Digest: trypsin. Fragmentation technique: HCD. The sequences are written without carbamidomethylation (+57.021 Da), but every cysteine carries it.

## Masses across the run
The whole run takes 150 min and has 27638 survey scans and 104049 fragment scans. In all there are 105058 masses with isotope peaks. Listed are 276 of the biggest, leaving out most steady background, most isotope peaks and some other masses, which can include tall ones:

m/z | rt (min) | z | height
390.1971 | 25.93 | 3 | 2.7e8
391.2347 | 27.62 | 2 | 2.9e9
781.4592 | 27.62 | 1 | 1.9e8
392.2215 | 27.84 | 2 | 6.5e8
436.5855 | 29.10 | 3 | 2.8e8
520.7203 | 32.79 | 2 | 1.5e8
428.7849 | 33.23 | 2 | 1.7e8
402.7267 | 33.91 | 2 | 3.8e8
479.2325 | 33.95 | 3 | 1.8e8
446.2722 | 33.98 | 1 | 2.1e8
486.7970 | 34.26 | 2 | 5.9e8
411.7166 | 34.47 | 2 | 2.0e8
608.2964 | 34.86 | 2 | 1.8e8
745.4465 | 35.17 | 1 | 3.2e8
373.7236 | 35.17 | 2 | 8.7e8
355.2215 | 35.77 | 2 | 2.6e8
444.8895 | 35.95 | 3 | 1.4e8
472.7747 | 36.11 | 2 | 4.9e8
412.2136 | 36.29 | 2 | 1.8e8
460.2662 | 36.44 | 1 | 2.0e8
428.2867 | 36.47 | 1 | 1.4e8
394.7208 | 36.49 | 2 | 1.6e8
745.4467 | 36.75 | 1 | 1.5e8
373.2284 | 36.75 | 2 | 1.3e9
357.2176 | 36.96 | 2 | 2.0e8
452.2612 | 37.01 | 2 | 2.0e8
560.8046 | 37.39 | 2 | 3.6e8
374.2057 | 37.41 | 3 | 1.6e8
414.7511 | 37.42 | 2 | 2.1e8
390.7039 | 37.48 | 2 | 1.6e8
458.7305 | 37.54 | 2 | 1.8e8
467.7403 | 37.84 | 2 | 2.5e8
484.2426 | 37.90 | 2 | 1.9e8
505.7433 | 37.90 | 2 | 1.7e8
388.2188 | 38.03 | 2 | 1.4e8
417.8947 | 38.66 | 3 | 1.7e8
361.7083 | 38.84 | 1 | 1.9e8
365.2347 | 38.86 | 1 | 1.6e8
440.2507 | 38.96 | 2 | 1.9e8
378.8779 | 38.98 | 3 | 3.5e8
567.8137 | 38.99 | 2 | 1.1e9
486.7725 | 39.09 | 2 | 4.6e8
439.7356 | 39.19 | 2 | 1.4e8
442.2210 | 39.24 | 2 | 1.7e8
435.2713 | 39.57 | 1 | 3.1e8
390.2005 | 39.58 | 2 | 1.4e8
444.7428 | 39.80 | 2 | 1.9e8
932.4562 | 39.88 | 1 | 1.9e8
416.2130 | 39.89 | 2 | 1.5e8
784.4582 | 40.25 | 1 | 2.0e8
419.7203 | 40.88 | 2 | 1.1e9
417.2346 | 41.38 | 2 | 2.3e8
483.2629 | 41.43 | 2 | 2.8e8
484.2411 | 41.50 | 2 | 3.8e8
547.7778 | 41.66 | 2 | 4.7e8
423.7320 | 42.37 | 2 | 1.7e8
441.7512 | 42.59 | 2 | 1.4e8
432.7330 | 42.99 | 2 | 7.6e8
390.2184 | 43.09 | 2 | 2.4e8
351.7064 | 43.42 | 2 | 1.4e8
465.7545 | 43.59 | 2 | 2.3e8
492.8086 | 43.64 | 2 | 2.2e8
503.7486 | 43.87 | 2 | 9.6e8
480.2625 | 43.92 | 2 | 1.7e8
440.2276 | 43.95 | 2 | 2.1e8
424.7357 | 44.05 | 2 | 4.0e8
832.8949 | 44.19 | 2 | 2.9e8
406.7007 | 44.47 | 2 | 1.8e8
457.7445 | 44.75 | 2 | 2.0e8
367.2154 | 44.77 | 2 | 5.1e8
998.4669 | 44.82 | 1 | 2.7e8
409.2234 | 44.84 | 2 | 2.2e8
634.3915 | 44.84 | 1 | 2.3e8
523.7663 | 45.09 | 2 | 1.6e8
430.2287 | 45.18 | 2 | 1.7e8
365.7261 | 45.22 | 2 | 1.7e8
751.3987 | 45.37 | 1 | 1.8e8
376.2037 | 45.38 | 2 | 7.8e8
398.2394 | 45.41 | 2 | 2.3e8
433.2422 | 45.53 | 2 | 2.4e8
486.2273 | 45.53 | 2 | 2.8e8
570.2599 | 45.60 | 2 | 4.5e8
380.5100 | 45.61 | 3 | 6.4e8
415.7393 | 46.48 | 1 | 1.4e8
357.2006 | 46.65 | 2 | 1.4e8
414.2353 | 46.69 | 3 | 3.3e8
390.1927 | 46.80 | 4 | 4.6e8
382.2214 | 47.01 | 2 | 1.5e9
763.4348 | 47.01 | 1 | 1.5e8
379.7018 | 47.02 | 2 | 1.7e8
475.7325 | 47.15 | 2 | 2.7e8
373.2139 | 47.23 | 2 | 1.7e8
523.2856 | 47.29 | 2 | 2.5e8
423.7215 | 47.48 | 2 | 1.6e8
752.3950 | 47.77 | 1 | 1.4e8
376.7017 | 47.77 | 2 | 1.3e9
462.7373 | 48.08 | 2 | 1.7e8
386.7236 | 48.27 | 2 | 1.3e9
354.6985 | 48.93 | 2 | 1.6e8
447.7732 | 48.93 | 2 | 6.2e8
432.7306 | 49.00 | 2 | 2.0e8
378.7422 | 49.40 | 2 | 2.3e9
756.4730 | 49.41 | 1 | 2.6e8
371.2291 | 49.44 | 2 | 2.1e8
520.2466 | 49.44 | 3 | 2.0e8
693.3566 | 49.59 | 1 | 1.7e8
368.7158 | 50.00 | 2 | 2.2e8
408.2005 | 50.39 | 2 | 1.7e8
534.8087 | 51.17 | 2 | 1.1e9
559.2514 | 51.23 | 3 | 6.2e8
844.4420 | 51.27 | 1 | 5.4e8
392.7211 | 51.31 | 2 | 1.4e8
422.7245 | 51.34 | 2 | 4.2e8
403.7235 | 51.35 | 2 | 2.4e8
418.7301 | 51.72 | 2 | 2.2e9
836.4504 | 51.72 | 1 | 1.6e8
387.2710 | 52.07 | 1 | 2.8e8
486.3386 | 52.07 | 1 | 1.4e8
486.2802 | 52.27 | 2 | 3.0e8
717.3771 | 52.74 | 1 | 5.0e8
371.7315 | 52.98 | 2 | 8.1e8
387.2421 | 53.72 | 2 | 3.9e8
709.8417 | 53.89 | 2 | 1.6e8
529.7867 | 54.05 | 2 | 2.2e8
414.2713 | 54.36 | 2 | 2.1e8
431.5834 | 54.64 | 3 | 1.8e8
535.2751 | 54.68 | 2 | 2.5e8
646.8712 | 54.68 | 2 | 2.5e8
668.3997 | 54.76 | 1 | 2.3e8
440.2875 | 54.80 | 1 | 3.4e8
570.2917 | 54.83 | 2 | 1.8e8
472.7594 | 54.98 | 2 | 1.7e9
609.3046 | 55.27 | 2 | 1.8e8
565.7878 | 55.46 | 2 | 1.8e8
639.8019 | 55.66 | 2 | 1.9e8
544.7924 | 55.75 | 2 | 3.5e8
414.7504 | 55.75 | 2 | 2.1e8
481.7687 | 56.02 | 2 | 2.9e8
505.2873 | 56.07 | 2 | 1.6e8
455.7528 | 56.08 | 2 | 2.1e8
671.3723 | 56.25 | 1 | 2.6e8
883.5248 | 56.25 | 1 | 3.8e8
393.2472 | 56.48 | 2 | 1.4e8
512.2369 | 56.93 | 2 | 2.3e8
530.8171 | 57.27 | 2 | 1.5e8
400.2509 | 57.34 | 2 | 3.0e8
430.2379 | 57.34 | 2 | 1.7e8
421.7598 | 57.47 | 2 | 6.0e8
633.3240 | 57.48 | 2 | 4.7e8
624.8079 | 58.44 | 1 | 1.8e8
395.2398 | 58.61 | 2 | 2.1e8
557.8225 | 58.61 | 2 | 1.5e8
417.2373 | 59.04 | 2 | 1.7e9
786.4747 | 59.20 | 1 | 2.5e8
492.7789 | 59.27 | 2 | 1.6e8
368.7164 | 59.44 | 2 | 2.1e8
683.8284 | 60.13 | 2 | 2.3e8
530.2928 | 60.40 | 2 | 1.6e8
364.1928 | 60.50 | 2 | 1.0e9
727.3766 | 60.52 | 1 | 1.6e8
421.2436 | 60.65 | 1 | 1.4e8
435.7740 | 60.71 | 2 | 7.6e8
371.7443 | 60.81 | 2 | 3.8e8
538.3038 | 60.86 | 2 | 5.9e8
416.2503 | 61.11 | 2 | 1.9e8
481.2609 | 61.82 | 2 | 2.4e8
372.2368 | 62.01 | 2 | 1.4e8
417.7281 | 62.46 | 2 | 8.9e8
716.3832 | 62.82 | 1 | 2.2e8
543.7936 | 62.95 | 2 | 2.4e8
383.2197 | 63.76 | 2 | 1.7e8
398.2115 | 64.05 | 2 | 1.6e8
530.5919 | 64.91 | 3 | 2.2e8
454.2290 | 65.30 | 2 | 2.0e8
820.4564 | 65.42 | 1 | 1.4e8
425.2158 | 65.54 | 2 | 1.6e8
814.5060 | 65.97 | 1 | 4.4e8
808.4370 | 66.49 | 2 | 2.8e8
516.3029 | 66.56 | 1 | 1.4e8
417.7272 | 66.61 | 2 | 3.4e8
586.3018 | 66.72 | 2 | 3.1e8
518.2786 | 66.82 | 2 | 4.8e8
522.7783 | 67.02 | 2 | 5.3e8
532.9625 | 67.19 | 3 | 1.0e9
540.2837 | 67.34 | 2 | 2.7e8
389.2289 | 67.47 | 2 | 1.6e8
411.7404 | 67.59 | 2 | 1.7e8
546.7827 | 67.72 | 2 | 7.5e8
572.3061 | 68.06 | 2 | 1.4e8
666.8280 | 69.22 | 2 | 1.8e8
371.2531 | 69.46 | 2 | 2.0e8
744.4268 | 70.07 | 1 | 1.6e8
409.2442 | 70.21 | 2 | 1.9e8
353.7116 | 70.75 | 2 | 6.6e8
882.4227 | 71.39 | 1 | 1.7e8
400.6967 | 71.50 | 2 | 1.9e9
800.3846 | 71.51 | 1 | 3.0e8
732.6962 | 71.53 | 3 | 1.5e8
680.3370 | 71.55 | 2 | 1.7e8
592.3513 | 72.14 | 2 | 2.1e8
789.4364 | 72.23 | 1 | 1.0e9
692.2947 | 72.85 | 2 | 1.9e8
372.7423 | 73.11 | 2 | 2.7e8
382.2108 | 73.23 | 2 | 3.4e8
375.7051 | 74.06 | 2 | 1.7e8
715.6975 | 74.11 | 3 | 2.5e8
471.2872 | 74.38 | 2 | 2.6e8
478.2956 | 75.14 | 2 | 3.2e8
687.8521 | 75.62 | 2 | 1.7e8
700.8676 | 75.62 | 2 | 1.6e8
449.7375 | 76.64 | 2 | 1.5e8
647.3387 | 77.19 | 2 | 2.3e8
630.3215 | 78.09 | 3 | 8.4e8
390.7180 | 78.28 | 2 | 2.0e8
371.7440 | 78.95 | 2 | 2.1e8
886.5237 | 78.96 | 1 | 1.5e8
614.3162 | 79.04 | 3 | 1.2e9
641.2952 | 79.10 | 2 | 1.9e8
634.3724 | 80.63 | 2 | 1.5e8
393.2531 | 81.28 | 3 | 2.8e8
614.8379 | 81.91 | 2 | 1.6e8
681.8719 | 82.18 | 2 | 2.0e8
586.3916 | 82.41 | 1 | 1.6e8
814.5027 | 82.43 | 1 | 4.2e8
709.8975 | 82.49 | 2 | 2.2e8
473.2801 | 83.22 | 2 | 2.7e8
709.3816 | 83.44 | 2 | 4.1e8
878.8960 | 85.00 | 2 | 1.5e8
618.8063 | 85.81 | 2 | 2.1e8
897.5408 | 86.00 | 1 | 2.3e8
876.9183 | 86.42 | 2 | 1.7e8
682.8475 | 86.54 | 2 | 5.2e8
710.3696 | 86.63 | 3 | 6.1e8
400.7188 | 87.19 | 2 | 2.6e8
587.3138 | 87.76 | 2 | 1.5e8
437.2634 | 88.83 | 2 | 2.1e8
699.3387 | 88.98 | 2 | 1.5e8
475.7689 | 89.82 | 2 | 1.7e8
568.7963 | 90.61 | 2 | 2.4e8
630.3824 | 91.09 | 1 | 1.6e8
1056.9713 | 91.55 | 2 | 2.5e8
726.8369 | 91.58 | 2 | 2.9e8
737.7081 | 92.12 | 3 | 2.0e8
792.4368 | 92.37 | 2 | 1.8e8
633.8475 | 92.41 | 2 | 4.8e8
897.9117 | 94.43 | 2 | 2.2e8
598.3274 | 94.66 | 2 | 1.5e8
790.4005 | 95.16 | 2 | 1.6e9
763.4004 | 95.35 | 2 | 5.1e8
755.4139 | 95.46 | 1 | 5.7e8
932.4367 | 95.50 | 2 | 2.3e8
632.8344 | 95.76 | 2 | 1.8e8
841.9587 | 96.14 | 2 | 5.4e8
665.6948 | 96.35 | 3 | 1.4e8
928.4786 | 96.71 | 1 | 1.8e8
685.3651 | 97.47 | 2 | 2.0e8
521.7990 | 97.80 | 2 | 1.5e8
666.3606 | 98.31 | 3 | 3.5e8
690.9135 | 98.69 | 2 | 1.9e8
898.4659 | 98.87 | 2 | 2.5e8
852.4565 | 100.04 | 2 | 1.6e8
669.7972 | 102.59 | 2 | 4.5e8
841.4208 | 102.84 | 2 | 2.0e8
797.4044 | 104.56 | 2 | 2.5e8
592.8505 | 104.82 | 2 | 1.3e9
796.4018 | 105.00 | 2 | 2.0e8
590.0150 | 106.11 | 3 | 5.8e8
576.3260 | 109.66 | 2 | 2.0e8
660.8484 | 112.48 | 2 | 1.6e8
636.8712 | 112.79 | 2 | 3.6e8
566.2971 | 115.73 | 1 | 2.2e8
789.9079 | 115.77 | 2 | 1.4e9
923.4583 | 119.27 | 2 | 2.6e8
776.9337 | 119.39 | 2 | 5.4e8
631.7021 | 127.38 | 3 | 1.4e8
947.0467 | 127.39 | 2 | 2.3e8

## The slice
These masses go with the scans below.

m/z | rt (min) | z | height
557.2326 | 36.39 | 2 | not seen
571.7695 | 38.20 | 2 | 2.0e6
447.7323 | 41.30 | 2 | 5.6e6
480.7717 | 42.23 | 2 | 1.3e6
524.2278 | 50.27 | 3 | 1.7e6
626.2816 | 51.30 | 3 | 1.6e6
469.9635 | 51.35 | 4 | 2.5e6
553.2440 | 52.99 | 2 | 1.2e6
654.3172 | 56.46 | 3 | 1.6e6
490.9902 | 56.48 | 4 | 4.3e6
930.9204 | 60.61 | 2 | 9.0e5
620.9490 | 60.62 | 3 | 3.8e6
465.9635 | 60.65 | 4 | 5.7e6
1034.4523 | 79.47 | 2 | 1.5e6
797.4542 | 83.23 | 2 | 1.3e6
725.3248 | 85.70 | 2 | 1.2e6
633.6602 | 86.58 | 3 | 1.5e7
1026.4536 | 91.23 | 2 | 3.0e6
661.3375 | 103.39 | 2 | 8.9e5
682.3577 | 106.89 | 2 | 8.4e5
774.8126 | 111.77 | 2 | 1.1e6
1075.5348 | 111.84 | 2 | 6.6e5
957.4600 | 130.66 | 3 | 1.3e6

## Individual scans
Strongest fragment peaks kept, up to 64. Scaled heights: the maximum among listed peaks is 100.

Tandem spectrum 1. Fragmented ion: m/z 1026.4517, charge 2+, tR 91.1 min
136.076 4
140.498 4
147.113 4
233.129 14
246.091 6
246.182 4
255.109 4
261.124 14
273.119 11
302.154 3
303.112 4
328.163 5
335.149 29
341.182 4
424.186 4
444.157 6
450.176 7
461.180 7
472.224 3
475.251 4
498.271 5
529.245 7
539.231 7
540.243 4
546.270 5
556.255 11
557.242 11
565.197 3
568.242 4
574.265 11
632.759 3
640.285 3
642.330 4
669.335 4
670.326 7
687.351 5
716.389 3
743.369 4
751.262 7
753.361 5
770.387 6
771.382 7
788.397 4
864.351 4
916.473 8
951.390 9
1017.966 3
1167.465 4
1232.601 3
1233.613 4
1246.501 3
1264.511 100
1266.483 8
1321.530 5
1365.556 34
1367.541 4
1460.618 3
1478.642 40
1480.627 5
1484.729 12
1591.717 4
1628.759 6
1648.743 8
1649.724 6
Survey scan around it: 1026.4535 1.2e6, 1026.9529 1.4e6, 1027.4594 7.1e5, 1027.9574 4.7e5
Fragment matches:
335.149 y2
450.176 y3
565.197 y4
751.262 y6
864.351 y7
951.390 y8
1167.465 y10
1264.511 y11
632.759 y11++
1365.556 y12
1478.642 y13
1591.717 y14
1648.743 y15
273.119 b3
461.180 b5
574.265 b6
687.351 b7
788.397 b8
1246.501 y11-H2O
1460.618 y13-H2O
255.109 b3-H2O
444.157 b5-NH3
556.255 b6-H2O
557.242 b6-NH3
669.335 b7-H2O
670.326 b7-NH3
770.387 b8-H2O
546.270 a6
246.091 internal-NM
302.154 internal-MGI
303.112 internal-NMG
Leading candidate: GTNMGILTPSESLGEDDCR
Estimated confidence: 0.99

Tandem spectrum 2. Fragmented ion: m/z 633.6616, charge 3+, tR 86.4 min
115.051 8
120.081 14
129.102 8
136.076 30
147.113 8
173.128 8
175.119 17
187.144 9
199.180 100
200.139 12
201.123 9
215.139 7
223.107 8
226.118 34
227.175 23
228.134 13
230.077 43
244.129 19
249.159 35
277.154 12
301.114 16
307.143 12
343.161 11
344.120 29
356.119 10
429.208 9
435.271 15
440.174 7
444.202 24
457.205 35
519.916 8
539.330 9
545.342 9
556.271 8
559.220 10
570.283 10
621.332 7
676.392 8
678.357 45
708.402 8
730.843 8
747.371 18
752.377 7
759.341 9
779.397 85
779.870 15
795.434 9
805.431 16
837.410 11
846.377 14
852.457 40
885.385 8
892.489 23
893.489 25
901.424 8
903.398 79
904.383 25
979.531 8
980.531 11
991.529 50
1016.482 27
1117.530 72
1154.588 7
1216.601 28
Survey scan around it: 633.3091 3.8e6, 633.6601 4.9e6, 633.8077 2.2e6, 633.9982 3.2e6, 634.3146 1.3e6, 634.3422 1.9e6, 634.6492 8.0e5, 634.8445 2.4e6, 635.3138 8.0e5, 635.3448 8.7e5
Fragment matches:
147.113 y1
307.143 y2
444.202 y3
759.341 y6
846.377 y7
903.398 y8
1016.482 y9
1117.530 y10
1216.601 y11
227.175 b2
570.283 b5
129.102 y1-H2O
885.385 y8-H2O
199.180 a2
343.161 internal-IND
344.120 internal-NDN
457.205 internal-INDN
Leading candidate: IINDNLVTIGSSLDHCK
Estimated confidence: 0.99

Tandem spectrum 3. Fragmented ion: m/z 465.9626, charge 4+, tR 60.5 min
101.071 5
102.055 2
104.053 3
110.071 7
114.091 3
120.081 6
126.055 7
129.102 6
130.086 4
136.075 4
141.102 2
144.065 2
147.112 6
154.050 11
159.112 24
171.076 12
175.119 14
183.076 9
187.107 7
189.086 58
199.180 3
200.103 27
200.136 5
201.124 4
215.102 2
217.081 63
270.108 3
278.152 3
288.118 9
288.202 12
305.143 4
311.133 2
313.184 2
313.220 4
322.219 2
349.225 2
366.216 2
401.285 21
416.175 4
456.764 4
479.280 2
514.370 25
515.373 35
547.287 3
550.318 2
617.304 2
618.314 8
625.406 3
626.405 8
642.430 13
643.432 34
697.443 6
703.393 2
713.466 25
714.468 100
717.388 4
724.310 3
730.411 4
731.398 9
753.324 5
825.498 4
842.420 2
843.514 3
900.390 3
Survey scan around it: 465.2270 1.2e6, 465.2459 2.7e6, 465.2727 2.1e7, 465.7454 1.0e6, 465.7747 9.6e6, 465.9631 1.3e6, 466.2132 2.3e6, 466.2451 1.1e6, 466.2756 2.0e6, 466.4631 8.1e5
Fragment matches:
147.112 y1
278.152 y2
753.324 y6
900.390 y7
724.310 y12++
187.107 b2
129.102 y1-H2O
130.086 y1-NH3
159.112 a2
101.071 imm Q
102.055 imm E
104.053 imm M
110.071 imm H
120.081 imm F
Leading candidate: SVNLHGDHTFSMEQMK
Estimated confidence: 0.85

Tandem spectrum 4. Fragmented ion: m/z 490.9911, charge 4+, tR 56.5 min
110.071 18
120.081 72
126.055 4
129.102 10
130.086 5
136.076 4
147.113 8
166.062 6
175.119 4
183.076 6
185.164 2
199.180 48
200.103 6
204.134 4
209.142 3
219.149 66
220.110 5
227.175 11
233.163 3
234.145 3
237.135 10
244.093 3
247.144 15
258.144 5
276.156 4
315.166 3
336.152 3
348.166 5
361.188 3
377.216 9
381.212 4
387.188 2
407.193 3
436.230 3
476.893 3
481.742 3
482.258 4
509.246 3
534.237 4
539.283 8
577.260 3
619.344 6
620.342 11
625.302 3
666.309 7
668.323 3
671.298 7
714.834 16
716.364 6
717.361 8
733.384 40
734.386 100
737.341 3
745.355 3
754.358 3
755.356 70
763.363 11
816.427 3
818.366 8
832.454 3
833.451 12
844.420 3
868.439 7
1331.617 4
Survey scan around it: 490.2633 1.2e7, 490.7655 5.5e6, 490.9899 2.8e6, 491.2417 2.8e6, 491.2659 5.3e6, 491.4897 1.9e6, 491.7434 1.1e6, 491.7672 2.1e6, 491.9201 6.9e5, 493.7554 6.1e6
Fragment matches:
147.113 y1
276.156 y2
534.237 y4
671.298 y5
336.152 y5++
818.366 y6
1331.617 y11
666.309 y11++
714.834 y12++
476.893 y12+++
763.363 y13++
509.246 y13+++
200.103 b2
436.230 b4
129.102 y1-H2O
130.086 y1-NH3
258.144 y2-H2O
387.188 y3-H2O
754.358 y13-H2O++
183.076 b2-NH3
407.193 internal-PPPD
110.071 imm H
120.081 imm F
Leading candidate: AQVHPPPDSTLFHEEEK
Estimated confidence: 0.99

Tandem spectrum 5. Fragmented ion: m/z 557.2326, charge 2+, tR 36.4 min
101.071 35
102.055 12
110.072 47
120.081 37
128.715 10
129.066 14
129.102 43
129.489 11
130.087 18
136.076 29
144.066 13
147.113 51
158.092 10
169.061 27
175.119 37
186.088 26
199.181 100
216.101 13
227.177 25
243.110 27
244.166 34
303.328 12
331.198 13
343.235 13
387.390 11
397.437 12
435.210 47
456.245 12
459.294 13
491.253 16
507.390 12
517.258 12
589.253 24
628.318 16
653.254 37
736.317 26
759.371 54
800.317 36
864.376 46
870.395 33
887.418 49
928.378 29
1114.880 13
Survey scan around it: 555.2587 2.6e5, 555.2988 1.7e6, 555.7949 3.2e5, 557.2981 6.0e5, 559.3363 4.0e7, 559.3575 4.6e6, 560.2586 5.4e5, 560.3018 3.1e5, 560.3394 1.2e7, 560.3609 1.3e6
Fragment matches:
175.119 y1
653.254 y5
800.317 y6
928.378 y8
186.088 b2
243.110 b3
589.253 y5-CH4SO
736.317 y6-CH4SO
864.376 y8-CH4SO
169.061 b2-NH3
158.092 a2
101.071 imm Q
120.081 imm F
Leading candidate: GQGAFGNM[Oxidation]CR
Estimated confidence: 0.99

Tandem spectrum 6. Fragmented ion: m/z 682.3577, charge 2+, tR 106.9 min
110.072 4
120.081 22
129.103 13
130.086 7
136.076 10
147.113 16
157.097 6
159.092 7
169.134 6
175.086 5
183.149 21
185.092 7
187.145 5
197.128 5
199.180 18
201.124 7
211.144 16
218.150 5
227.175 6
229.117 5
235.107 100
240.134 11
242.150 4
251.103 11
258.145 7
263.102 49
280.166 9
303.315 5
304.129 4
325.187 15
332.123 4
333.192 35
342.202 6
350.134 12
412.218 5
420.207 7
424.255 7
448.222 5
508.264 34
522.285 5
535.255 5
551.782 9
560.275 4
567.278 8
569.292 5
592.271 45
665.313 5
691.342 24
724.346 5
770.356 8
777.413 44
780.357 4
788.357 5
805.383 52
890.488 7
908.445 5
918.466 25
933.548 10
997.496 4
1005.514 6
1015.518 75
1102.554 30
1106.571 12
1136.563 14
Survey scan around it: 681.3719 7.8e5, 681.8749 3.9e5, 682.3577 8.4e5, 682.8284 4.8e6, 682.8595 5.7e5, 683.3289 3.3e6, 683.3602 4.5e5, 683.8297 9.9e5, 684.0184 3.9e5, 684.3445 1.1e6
Fragment matches:
147.113 y1
218.150 y2
420.207 y4
567.278 y5
777.413 y7
890.488 y8
1005.514 y9
1106.571 y10
258.145 b3
129.103 y1-H2O
130.086 y1-NH3
201.124 y2-NH3
240.134 b3-H2O
569.292 b6-H2O
120.081 imm F
Leading candidate: GSLTDIPIFSDAK
Estimated confidence: 0.99

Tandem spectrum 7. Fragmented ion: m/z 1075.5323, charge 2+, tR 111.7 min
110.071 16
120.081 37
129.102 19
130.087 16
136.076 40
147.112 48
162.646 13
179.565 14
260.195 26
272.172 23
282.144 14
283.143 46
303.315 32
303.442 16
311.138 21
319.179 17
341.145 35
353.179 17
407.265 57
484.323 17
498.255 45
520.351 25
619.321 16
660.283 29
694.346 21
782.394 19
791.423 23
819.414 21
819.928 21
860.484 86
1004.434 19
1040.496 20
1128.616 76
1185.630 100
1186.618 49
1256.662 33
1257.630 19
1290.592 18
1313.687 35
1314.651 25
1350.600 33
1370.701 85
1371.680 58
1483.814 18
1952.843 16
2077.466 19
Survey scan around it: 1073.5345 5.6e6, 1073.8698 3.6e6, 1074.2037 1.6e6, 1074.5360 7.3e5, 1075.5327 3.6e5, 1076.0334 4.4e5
Fragment matches:
147.112 y1
260.195 y2
407.265 y3
520.351 y4
860.484 y7
1128.616 y10
1185.630 y11
1256.662 y12
1313.687 y13
1370.701 y14
1483.814 y15
311.138 b2
1290.592 b14
129.102 y1-H2O
130.087 y1-NH3
1004.434 b11-H2O
283.143 a2
341.145 internal-PQD
120.081 imm F
136.076 imm Y
Leading candidate: FYSDGPLGGAGPGNPQDIFIK
Estimated confidence: 0.99

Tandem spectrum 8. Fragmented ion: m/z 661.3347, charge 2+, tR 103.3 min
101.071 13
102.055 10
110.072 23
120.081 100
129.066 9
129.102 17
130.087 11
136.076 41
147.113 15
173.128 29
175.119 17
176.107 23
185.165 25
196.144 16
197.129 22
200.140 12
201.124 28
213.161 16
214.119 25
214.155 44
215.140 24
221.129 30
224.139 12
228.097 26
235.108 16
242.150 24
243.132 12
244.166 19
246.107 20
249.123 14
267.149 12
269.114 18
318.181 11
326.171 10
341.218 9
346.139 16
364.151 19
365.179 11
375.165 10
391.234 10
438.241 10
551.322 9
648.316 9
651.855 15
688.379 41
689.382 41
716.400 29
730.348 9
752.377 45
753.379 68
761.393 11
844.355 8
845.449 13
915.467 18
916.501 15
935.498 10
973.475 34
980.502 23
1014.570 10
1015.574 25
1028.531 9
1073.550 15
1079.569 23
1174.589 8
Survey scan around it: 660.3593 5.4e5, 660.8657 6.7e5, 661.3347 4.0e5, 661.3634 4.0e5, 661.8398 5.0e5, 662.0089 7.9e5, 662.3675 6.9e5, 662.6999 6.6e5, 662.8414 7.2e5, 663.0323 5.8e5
Fragment matches:
147.113 y1
244.166 y2
391.234 y3
716.400 y6
845.449 y7
1073.550 y9
1174.589 y10
249.123 b2
364.151 b3
129.102 y1-H2O
130.087 y1-NH3
346.139 b3-H2O
221.129 a2
326.171 internal-PDL
102.055 imm E
120.081 imm F
Leading candidate: FTDIEPDLFPK
Estimated confidence: 0.99

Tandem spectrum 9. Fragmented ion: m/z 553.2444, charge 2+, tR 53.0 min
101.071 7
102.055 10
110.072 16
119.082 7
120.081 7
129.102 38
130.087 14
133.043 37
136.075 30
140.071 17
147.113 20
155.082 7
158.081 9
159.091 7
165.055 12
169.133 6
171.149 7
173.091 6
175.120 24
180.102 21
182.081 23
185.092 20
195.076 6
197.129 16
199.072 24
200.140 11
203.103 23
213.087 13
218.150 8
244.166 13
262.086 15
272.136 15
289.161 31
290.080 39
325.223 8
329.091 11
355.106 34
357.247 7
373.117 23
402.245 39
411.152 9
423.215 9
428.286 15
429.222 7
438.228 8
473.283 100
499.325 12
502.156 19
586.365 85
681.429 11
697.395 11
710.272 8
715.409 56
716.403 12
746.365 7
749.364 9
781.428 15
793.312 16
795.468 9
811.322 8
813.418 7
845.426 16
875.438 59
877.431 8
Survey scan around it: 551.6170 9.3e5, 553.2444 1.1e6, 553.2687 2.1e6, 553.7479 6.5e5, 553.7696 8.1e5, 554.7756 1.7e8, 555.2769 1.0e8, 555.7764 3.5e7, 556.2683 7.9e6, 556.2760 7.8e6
Fragment matches:
182.081 y1
710.272 b6
811.322 b7
793.312 b7-H2O
102.055 imm E
110.072 imm H
136.075 imm Y
Leading candidate: HVDENDTLY
Estimated confidence: 0.65

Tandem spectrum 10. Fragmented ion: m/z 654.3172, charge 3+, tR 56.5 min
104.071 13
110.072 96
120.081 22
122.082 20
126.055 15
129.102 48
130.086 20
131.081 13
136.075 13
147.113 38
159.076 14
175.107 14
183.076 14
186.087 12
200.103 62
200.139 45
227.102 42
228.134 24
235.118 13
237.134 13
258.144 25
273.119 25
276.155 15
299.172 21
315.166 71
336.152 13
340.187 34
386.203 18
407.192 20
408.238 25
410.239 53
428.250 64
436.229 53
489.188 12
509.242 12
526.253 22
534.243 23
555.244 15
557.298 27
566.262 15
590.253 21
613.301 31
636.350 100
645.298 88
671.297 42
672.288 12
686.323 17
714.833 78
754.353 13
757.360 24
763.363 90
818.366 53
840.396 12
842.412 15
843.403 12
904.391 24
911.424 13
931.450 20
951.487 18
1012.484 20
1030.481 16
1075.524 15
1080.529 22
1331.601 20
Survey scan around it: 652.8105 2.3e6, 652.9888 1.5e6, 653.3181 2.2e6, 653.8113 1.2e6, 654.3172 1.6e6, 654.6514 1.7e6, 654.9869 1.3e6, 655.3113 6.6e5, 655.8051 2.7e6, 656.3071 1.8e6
Same neutral mass as scan 4, at another charge and at about the same time. Shared peaks include scan 4's y2, y4, y5, y5++, y6, y11, y12++ and y13++.
Fragment matches:
147.113 y1
276.155 y2
534.243 y4
671.297 y5
336.152 y5++
818.366 y6
931.450 y7
1331.601 y11
714.833 y12++
763.363 y13++
200.103 b2
299.172 b3
436.229 b4
842.412 b8
1030.481 b10
843.403 b15++
129.102 y1-H2O
130.086 y1-NH3
258.144 y2-H2O
754.353 y13-H2O++
183.076 b2-NH3
613.301 b6-NH3
911.424 b9-H2O
1012.484 b10-H2O
200.139 internal-QV-CO
228.134 internal-QV
235.118 internal-HP
237.134 internal-VH
407.192 internal-PPPD
110.072 imm H
120.081 imm F
Leading candidate: AQVHPPPDSTLFHEEEK
Estimated confidence: 0.99

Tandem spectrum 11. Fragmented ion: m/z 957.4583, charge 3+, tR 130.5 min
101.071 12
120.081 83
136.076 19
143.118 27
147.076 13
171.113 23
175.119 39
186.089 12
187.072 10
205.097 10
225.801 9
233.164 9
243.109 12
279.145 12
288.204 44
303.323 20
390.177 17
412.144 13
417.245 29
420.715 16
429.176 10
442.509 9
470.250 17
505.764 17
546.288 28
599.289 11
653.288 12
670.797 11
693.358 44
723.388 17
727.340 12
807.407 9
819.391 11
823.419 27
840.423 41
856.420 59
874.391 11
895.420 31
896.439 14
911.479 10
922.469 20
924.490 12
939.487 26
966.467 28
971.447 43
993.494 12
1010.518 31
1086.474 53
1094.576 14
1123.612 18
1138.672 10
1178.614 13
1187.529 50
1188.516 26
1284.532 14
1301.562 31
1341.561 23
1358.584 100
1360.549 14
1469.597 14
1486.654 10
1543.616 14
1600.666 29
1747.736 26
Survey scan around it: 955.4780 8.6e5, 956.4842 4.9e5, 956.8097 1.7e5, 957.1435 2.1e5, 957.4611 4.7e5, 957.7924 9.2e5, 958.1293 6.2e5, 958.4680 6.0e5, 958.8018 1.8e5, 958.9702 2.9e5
Fragment matches:
175.119 y1
288.204 y2
417.245 y3
546.288 y4
693.358 y5
856.420 y6
971.447 y7
1086.474 y8
1187.529 y9
1301.562 y10
1358.584 y11
1486.654 y12
1600.666 y14
1747.736 y15
874.391 y15++
171.113 b2
599.289 b7
727.340 b8
840.423 b9
939.487 b10
1010.518 b11
1123.612 b12
1284.532 y10-NH3
1341.561 y11-NH3
670.797 y11-H2O++
1469.597 y12-NH3
922.469 b10-NH3
993.494 b11-NH3
143.118 a2
186.089 internal-NA
187.072 internal-GE
205.097 internal-FG
243.109 internal-GNA
390.177 internal-FGGQ
101.071 imm Q
120.081 imm F
136.076 imm Y
Leading candidate: AVGEGNAQLVAIFGGQGNTDDYFEELR
Estimated confidence: 0.99

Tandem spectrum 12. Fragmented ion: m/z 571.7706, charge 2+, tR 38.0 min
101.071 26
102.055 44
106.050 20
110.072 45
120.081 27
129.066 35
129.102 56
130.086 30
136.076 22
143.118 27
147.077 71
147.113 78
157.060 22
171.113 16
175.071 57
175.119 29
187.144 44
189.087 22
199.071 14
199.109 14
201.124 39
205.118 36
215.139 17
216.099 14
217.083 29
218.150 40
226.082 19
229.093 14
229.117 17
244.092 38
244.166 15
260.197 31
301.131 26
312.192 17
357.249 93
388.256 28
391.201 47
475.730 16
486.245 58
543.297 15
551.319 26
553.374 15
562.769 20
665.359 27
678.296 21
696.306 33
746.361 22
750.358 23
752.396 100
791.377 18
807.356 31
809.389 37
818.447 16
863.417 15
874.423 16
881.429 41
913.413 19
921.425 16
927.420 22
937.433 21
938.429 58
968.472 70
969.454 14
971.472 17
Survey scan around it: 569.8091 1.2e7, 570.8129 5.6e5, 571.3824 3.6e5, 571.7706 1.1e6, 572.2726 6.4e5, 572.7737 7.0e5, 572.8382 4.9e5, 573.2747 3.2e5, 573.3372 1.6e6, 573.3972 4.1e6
Fragment matches:
147.113 y1
218.150 y2
388.256 y4
551.319 y5
665.359 y6
752.396 y7
881.429 y8
968.472 y9
175.071 b2
129.102 y1-H2O
130.086 y1-NH3
201.124 y2-NH3
863.417 y8-H2O
475.730 y9-H2O++
157.060 b2-H2O
244.092 b3-H2O
147.077 a2
562.769 prec-H2O++
102.055 imm E
136.076 imm Y
Leading candidate: SSSESNYGLAK
Estimated confidence: 0.99

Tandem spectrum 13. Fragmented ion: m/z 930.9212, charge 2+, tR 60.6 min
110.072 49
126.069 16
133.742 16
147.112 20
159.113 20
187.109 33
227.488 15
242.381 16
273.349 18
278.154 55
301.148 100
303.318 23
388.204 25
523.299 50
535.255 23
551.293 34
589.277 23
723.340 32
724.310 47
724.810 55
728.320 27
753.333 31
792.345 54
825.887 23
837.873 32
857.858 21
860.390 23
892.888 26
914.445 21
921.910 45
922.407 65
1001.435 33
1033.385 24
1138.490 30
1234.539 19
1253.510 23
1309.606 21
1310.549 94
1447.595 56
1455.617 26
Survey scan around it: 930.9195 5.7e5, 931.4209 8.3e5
The same neutral mass as scan 3, at another charge and at about the same time. The peaks in common include scan 3's b2, y1, y2, y6 and y12++.
Fragment matches:
147.112 y1
278.154 y2
535.255 y4
753.333 y6
1001.435 y8
1138.490 y9
1253.510 y10
1310.549 y11
1447.595 y12
724.310 y12++
837.873 y14++
187.109 b2
301.148 b3
551.293 b5
723.340 b7
860.390 b8
1455.617 b13
728.320 b13++
792.345 b14++
857.858 b15++
589.277 b11-H2O++
159.113 a2
523.299 a5
921.910 prec-H2O++
922.407 prec-NH3++
110.072 imm H
724.810 y12++ M+1
Leading candidate: SVNLHGDHTFSMEQMK
Estimated confidence: 0.99

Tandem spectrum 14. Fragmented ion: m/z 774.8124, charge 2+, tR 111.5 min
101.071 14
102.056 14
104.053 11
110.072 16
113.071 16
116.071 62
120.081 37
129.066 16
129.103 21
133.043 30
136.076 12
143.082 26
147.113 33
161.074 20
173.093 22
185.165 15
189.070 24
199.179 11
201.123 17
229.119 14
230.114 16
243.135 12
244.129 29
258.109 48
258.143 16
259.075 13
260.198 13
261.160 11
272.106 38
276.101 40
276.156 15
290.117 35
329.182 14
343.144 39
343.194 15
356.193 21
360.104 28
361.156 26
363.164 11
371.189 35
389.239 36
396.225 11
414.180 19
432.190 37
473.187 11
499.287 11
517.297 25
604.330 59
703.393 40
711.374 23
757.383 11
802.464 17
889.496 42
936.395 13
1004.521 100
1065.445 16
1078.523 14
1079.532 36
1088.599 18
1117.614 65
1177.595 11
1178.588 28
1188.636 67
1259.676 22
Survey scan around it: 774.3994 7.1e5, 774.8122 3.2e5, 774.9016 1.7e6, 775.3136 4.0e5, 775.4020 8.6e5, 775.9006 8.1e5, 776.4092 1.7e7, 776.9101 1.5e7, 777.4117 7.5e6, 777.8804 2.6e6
Fragment matches:
116.071 y1
276.101 y2
360.104 b3
473.187 b4
101.071 imm Q
102.056 imm E
133.043 imm C(cam)
Leading candidate: DEDLWEEQEVCP
Estimated confidence: 0.75

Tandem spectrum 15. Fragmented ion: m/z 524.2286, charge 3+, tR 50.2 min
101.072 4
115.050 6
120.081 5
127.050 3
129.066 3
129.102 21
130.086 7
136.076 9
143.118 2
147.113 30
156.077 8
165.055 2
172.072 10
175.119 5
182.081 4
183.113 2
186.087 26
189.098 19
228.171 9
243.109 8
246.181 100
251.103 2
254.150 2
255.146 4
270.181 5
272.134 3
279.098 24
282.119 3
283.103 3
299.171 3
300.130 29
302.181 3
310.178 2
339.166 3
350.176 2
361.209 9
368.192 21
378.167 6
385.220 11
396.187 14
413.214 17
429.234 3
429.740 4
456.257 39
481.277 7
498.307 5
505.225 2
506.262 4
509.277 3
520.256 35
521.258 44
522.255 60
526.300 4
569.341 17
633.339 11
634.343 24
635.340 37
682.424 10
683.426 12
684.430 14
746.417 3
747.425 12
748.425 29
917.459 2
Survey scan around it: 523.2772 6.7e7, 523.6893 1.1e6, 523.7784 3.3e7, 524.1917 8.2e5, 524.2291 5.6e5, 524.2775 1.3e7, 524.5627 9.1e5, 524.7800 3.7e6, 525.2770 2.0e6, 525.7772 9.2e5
Fragment matches:
147.113 y1
505.225 y9++
129.102 y1-H2O
130.086 y1-NH3
143.118 a2
120.081 imm F
Leading candidate: LGDEFGSDDKDNMK
Estimated confidence: 0.60

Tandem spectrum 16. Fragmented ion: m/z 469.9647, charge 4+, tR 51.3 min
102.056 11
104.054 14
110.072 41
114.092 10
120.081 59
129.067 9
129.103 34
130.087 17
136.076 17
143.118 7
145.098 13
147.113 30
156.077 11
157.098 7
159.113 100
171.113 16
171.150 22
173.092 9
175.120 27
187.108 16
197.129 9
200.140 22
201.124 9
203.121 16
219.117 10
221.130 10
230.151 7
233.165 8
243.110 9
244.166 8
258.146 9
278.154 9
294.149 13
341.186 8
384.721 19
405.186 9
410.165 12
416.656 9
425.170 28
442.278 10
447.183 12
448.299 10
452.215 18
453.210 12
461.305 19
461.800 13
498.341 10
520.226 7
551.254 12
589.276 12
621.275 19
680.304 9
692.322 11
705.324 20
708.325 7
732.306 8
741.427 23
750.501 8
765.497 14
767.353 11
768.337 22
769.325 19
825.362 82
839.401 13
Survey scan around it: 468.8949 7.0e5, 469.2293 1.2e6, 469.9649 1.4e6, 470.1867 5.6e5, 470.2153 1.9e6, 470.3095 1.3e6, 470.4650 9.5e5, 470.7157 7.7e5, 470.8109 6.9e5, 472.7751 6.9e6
Compared with scan 13, this peptide measures about 16.00 Da heavier. Recurring here: scan 13's b2 and y1. Shifted by that mass, divided by the ion's charge: scan 13's y2 to 294.149, y4 to 551.254, y6 to 769.325, y12++ to 732.306.
Fragment matches:
147.113 y1
294.149 y2
551.254 y4
769.325 y6
732.306 y12++
187.108 b2
129.103 y1-H2O
130.087 y1-NH3
230.151 y2-CH4SO
405.186 y3-NH3
705.324 y6-CH4SO
589.276 b11-H2O++
159.113 a2
102.056 imm E
104.054 imm M
110.072 imm H
120.081 imm F
Leading candidate: SVNLHGDHTFSMEQM[Oxidation]K
Estimated confidence: 0.80
Alternative assignments: SVNLHGDHTFSM[Oxidation]EQMK (0.05)
These differ only in where the modification sits.

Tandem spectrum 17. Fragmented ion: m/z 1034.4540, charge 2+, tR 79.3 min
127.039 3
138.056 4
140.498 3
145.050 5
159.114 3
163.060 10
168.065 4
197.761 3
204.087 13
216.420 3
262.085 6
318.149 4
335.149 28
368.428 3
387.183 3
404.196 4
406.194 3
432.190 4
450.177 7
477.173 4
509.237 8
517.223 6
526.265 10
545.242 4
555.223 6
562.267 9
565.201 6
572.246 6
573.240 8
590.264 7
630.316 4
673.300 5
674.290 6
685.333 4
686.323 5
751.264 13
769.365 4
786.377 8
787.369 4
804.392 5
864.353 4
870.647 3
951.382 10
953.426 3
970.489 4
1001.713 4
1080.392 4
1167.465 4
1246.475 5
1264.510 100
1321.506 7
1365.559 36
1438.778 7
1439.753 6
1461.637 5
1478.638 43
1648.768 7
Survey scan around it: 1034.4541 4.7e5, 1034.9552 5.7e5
Compared with scan 1, the neutral mass is about 16.00 Da heavier. The peaks in common include that scan's y6, y7, y8, y10, y11, y12, y13 and y15. Moved by the same mass: scan 1's b5 to 477.173, b6 to 590.264, b8 to 804.392.
Fragment matches:
335.149 y2
450.177 y3
565.201 y4
751.264 y6
864.353 y7
951.382 y8
1167.465 y10
1264.510 y11
1365.559 y12
1478.638 y13
1648.768 y15
477.173 b5
590.264 b6
804.392 b8
1461.637 y13-NH3
526.265 b6-CH4SO
572.246 b6-H2O
573.240 b6-NH3
685.333 b7-H2O
686.323 b7-NH3
786.377 b8-H2O
787.369 b8-NH3
562.267 a6
262.085 internal-NM[Oxidation]
318.149 internal-M[Oxidation]GI
432.190 internal-NM[Oxidation]GI
Leading candidate: GTNM[Oxidation]GILTPSESLGEDDCR
Estimated confidence: 0.99

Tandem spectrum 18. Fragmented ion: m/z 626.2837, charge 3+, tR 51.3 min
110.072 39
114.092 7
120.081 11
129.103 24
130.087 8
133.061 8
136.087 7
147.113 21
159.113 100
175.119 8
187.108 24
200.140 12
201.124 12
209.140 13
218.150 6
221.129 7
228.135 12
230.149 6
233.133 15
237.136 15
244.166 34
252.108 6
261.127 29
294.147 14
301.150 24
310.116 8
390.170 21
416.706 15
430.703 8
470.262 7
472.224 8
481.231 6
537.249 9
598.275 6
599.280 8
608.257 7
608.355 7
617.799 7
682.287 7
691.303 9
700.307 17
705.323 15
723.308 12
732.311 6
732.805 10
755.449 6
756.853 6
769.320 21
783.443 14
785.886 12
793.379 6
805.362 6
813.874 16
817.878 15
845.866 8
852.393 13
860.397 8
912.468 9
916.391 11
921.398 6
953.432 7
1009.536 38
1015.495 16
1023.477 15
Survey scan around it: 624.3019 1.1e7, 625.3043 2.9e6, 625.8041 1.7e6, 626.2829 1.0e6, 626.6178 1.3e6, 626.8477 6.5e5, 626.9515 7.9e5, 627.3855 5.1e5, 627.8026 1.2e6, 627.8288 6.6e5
Against scan 13, this peptide measures about 16.00 Da heavier. Shared peaks include that scan's b2, b3, b8 and y1. Shifted by that mass, divided by the ion's charge: that scan's y2 to 294.147, y6 to 769.320, y12++ to 732.311, y14++ to 845.866.
Fragment matches:
147.113 y1
294.147 y2
682.287 y5
769.320 y6
916.391 y7
732.311 y12++
845.866 y14++
187.108 b2
301.150 b3
860.397 b8
430.703 b8++
481.231 b9++
598.275 b11++
129.103 y1-H2O
130.087 y1-NH3
230.149 y2-CH4SO
852.393 y7-CH4SO
953.432 y8-CH4SO
700.307 y12-CH4SO++
723.308 y12-H2O++
813.874 y14-CH4SO++
705.323 b7-H2O
472.224 b9-H2O++
159.113 a2
200.140 internal-NL-CO
228.135 internal-NL
310.116 internal-HGD
110.072 imm H
120.081 imm F
Leading candidate: SVNLHGDHTFSMEQM[Oxidation]K
Estimated confidence: 0.90
Alternative assignments: SVNLHGDHTFSM[Oxidation]EQMK (0.10)
These differ only in where the modification sits.

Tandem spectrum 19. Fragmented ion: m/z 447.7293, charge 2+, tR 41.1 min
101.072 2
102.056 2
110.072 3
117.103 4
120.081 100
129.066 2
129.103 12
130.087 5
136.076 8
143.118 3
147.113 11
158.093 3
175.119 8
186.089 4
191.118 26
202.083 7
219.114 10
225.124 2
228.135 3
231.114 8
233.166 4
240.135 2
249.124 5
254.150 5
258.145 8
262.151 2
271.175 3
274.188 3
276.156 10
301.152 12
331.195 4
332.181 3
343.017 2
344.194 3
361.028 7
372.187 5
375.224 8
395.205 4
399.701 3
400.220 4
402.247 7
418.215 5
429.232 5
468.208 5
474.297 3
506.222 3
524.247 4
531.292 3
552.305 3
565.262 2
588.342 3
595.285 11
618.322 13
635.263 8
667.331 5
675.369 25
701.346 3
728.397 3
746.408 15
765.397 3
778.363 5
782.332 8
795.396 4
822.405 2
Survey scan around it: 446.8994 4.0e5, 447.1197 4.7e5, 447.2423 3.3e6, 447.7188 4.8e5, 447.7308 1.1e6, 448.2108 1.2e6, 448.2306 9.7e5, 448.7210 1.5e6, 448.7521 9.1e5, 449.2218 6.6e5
Fragment matches:
147.113 y1
276.156 y2
552.305 y4
667.331 y5
795.396 y6
228.135 b2
506.222 b4
129.103 y1-H2O
130.087 y1-NH3
258.145 y2-H2O
778.363 y6-NH3
101.072 imm Q
102.056 imm E
136.076 imm Y
Leading candidate: VQDYIEK
Estimated confidence: 0.90
Likely interfering peptide: FASNVVEK (2+), giving b2 219.114, y3 375.224, y4 474.297, b6 618.322, y6 675.369, y7 746.408

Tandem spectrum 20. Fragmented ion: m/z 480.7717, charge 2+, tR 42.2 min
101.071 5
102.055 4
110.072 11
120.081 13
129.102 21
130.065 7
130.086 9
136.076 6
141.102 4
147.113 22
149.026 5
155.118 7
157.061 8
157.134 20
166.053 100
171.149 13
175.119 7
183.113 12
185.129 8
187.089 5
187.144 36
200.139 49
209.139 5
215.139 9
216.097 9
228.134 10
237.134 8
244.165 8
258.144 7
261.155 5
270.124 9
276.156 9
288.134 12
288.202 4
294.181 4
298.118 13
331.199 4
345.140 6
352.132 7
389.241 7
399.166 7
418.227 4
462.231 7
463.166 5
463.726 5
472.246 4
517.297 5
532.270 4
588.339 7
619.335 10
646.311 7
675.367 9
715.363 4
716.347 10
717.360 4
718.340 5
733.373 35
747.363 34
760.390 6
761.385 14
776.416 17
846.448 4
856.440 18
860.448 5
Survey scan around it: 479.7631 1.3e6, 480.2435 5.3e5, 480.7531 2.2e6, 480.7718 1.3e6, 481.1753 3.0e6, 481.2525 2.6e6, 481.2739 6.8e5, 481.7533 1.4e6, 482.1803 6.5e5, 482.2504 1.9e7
Fragment matches:
147.113 y1
244.165 y2
331.199 y3
418.227 y4
517.297 y5
588.339 y6
675.367 y7
776.416 y8
185.129 b2
129.102 y1-H2O
130.086 y1-NH3
157.134 a2
Leading candidate: ALTSAVSSPK
Estimated confidence: 0.99

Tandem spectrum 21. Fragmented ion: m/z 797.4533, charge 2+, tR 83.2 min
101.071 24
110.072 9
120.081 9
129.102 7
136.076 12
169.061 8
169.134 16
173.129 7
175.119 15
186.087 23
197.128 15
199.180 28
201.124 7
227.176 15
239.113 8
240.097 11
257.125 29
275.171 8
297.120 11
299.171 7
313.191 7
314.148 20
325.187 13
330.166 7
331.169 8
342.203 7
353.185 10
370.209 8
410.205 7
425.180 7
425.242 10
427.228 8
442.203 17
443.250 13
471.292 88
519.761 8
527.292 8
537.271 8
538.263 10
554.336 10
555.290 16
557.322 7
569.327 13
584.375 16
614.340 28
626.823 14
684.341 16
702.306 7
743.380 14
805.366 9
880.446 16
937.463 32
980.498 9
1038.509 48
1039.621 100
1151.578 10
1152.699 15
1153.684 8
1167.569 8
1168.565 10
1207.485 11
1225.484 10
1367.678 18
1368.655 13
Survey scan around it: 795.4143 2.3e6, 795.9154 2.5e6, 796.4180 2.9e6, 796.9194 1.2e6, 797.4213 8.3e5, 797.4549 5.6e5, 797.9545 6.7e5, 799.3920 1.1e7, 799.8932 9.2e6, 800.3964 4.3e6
Fragment matches:
275.171 y2
471.292 y4
584.375 y5
1039.621 y10
1152.699 y11
186.087 b2
314.148 b3
442.203 b4
555.290 b5
129.102 y1-H2O
169.061 b2-NH3
297.120 b3-NH3
425.180 b4-NH3
538.263 b5-NH3
527.292 a5
325.187 internal-PVQ
370.209 internal-QQL
569.327 internal-PTGSIL
101.071 imm Q
Leading candidate: GQQQLPTGSILPVQK
Estimated confidence: 0.99

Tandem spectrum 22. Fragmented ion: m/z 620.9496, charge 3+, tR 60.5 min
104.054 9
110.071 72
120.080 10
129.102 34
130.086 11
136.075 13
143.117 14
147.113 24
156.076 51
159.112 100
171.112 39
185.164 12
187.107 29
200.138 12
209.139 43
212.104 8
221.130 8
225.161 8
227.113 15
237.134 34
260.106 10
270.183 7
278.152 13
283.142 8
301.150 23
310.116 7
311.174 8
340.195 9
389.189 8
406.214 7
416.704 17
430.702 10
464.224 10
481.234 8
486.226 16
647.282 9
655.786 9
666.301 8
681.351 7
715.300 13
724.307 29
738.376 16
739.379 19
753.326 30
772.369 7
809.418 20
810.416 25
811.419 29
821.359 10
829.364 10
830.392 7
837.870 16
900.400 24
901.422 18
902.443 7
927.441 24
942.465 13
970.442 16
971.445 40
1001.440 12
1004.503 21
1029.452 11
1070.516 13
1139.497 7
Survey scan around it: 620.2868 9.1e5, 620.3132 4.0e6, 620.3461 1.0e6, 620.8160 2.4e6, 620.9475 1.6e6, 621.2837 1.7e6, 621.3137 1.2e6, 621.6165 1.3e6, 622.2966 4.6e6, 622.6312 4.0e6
Same neutral mass as scan 13, at another charge and at about the same time. The peaks in common include scan 13's b2, b3, y1, y2, y6, y8, y12++ and y14++.
Fragment matches:
147.113 y1
278.152 y2
406.214 y3
666.301 y5
753.326 y6
900.400 y7
1001.440 y8
655.786 y11++
724.307 y12++
837.870 y14++
187.107 b2
301.150 b3
430.702 b8++
129.102 y1-H2O
130.086 y1-NH3
389.189 y3-NH3
715.300 y12-H2O++
829.364 y14-NH3++
283.142 b3-H2O
159.112 a2
260.106 internal-QM
310.116 internal-HGD
104.054 imm M
110.071 imm H
120.080 imm F
Leading candidate: SVNLHGDHTFSMEQMK
Estimated confidence: 0.99

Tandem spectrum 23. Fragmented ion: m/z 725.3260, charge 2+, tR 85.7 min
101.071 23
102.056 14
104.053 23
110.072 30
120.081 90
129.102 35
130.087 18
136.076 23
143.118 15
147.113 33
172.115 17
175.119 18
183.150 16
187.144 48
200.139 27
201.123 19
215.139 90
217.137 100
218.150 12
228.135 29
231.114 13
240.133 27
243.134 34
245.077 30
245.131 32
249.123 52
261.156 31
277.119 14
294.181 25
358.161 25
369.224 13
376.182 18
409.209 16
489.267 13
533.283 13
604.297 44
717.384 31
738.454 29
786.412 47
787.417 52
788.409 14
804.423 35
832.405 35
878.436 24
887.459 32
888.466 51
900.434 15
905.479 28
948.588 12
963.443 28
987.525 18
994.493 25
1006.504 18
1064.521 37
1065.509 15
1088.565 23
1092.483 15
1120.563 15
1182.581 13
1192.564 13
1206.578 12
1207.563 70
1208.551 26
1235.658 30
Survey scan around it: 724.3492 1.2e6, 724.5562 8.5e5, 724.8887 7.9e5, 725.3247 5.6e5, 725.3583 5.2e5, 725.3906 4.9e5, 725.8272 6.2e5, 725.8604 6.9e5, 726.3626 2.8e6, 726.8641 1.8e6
Fragment matches:
147.113 y1
261.156 y3
376.182 y4
489.267 y5
604.297 y6
717.384 y7
832.405 y8
963.443 y9
1092.483 y10
243.134 b2
358.161 b3
129.102 y1-H2O
130.087 y1-NH3
215.139 a2
102.056 imm E
104.053 imm M
Leading candidate: LEDEMDIDLDGGK
Estimated confidence: 0.99

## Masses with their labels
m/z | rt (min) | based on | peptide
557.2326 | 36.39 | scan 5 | GQGAFGNM[Oxidation]CR
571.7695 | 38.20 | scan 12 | SSSESNYGLAK
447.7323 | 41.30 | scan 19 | VQDYIEK
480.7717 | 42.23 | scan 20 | ALTSAVSSPK
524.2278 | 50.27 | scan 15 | LGDEFGSDDKDNMK (uncertain)
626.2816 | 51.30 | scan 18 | SVNLHGDHTFSMEQM[Oxidation]K (site uncertain)
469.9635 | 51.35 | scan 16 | SVNLHGDHTFSMEQM[Oxidation]K (site uncertain)
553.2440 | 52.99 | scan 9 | HVDENDTLY (uncertain)
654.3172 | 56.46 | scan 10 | AQVHPPPDSTLFHEEEK
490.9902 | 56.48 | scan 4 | AQVHPPPDSTLFHEEEK
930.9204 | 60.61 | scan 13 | SVNLHGDHTFSMEQMK
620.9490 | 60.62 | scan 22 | SVNLHGDHTFSMEQMK
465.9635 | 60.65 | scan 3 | SVNLHGDHTFSMEQMK
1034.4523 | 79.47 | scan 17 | GTNM[Oxidation]GILTPSESLGEDDCR
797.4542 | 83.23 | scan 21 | GQQQLPTGSILPVQK
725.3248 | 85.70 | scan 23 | LEDEMDIDLDGGK
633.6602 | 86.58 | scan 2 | IINDNLVTIGSSLDHCK
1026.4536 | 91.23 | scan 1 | GTNMGILTPSESLGEDDCR
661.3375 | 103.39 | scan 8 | FTDIEPDLFPK
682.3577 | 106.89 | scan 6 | GSLTDIPIFSDAK
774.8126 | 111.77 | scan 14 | DEDLWEEQEVCP (uncertain)
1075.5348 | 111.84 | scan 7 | FYSDGPLGGAGPGNPQDIFIK
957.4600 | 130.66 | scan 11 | AVGEGNAQLVAIFGGQGNTDDYFEELR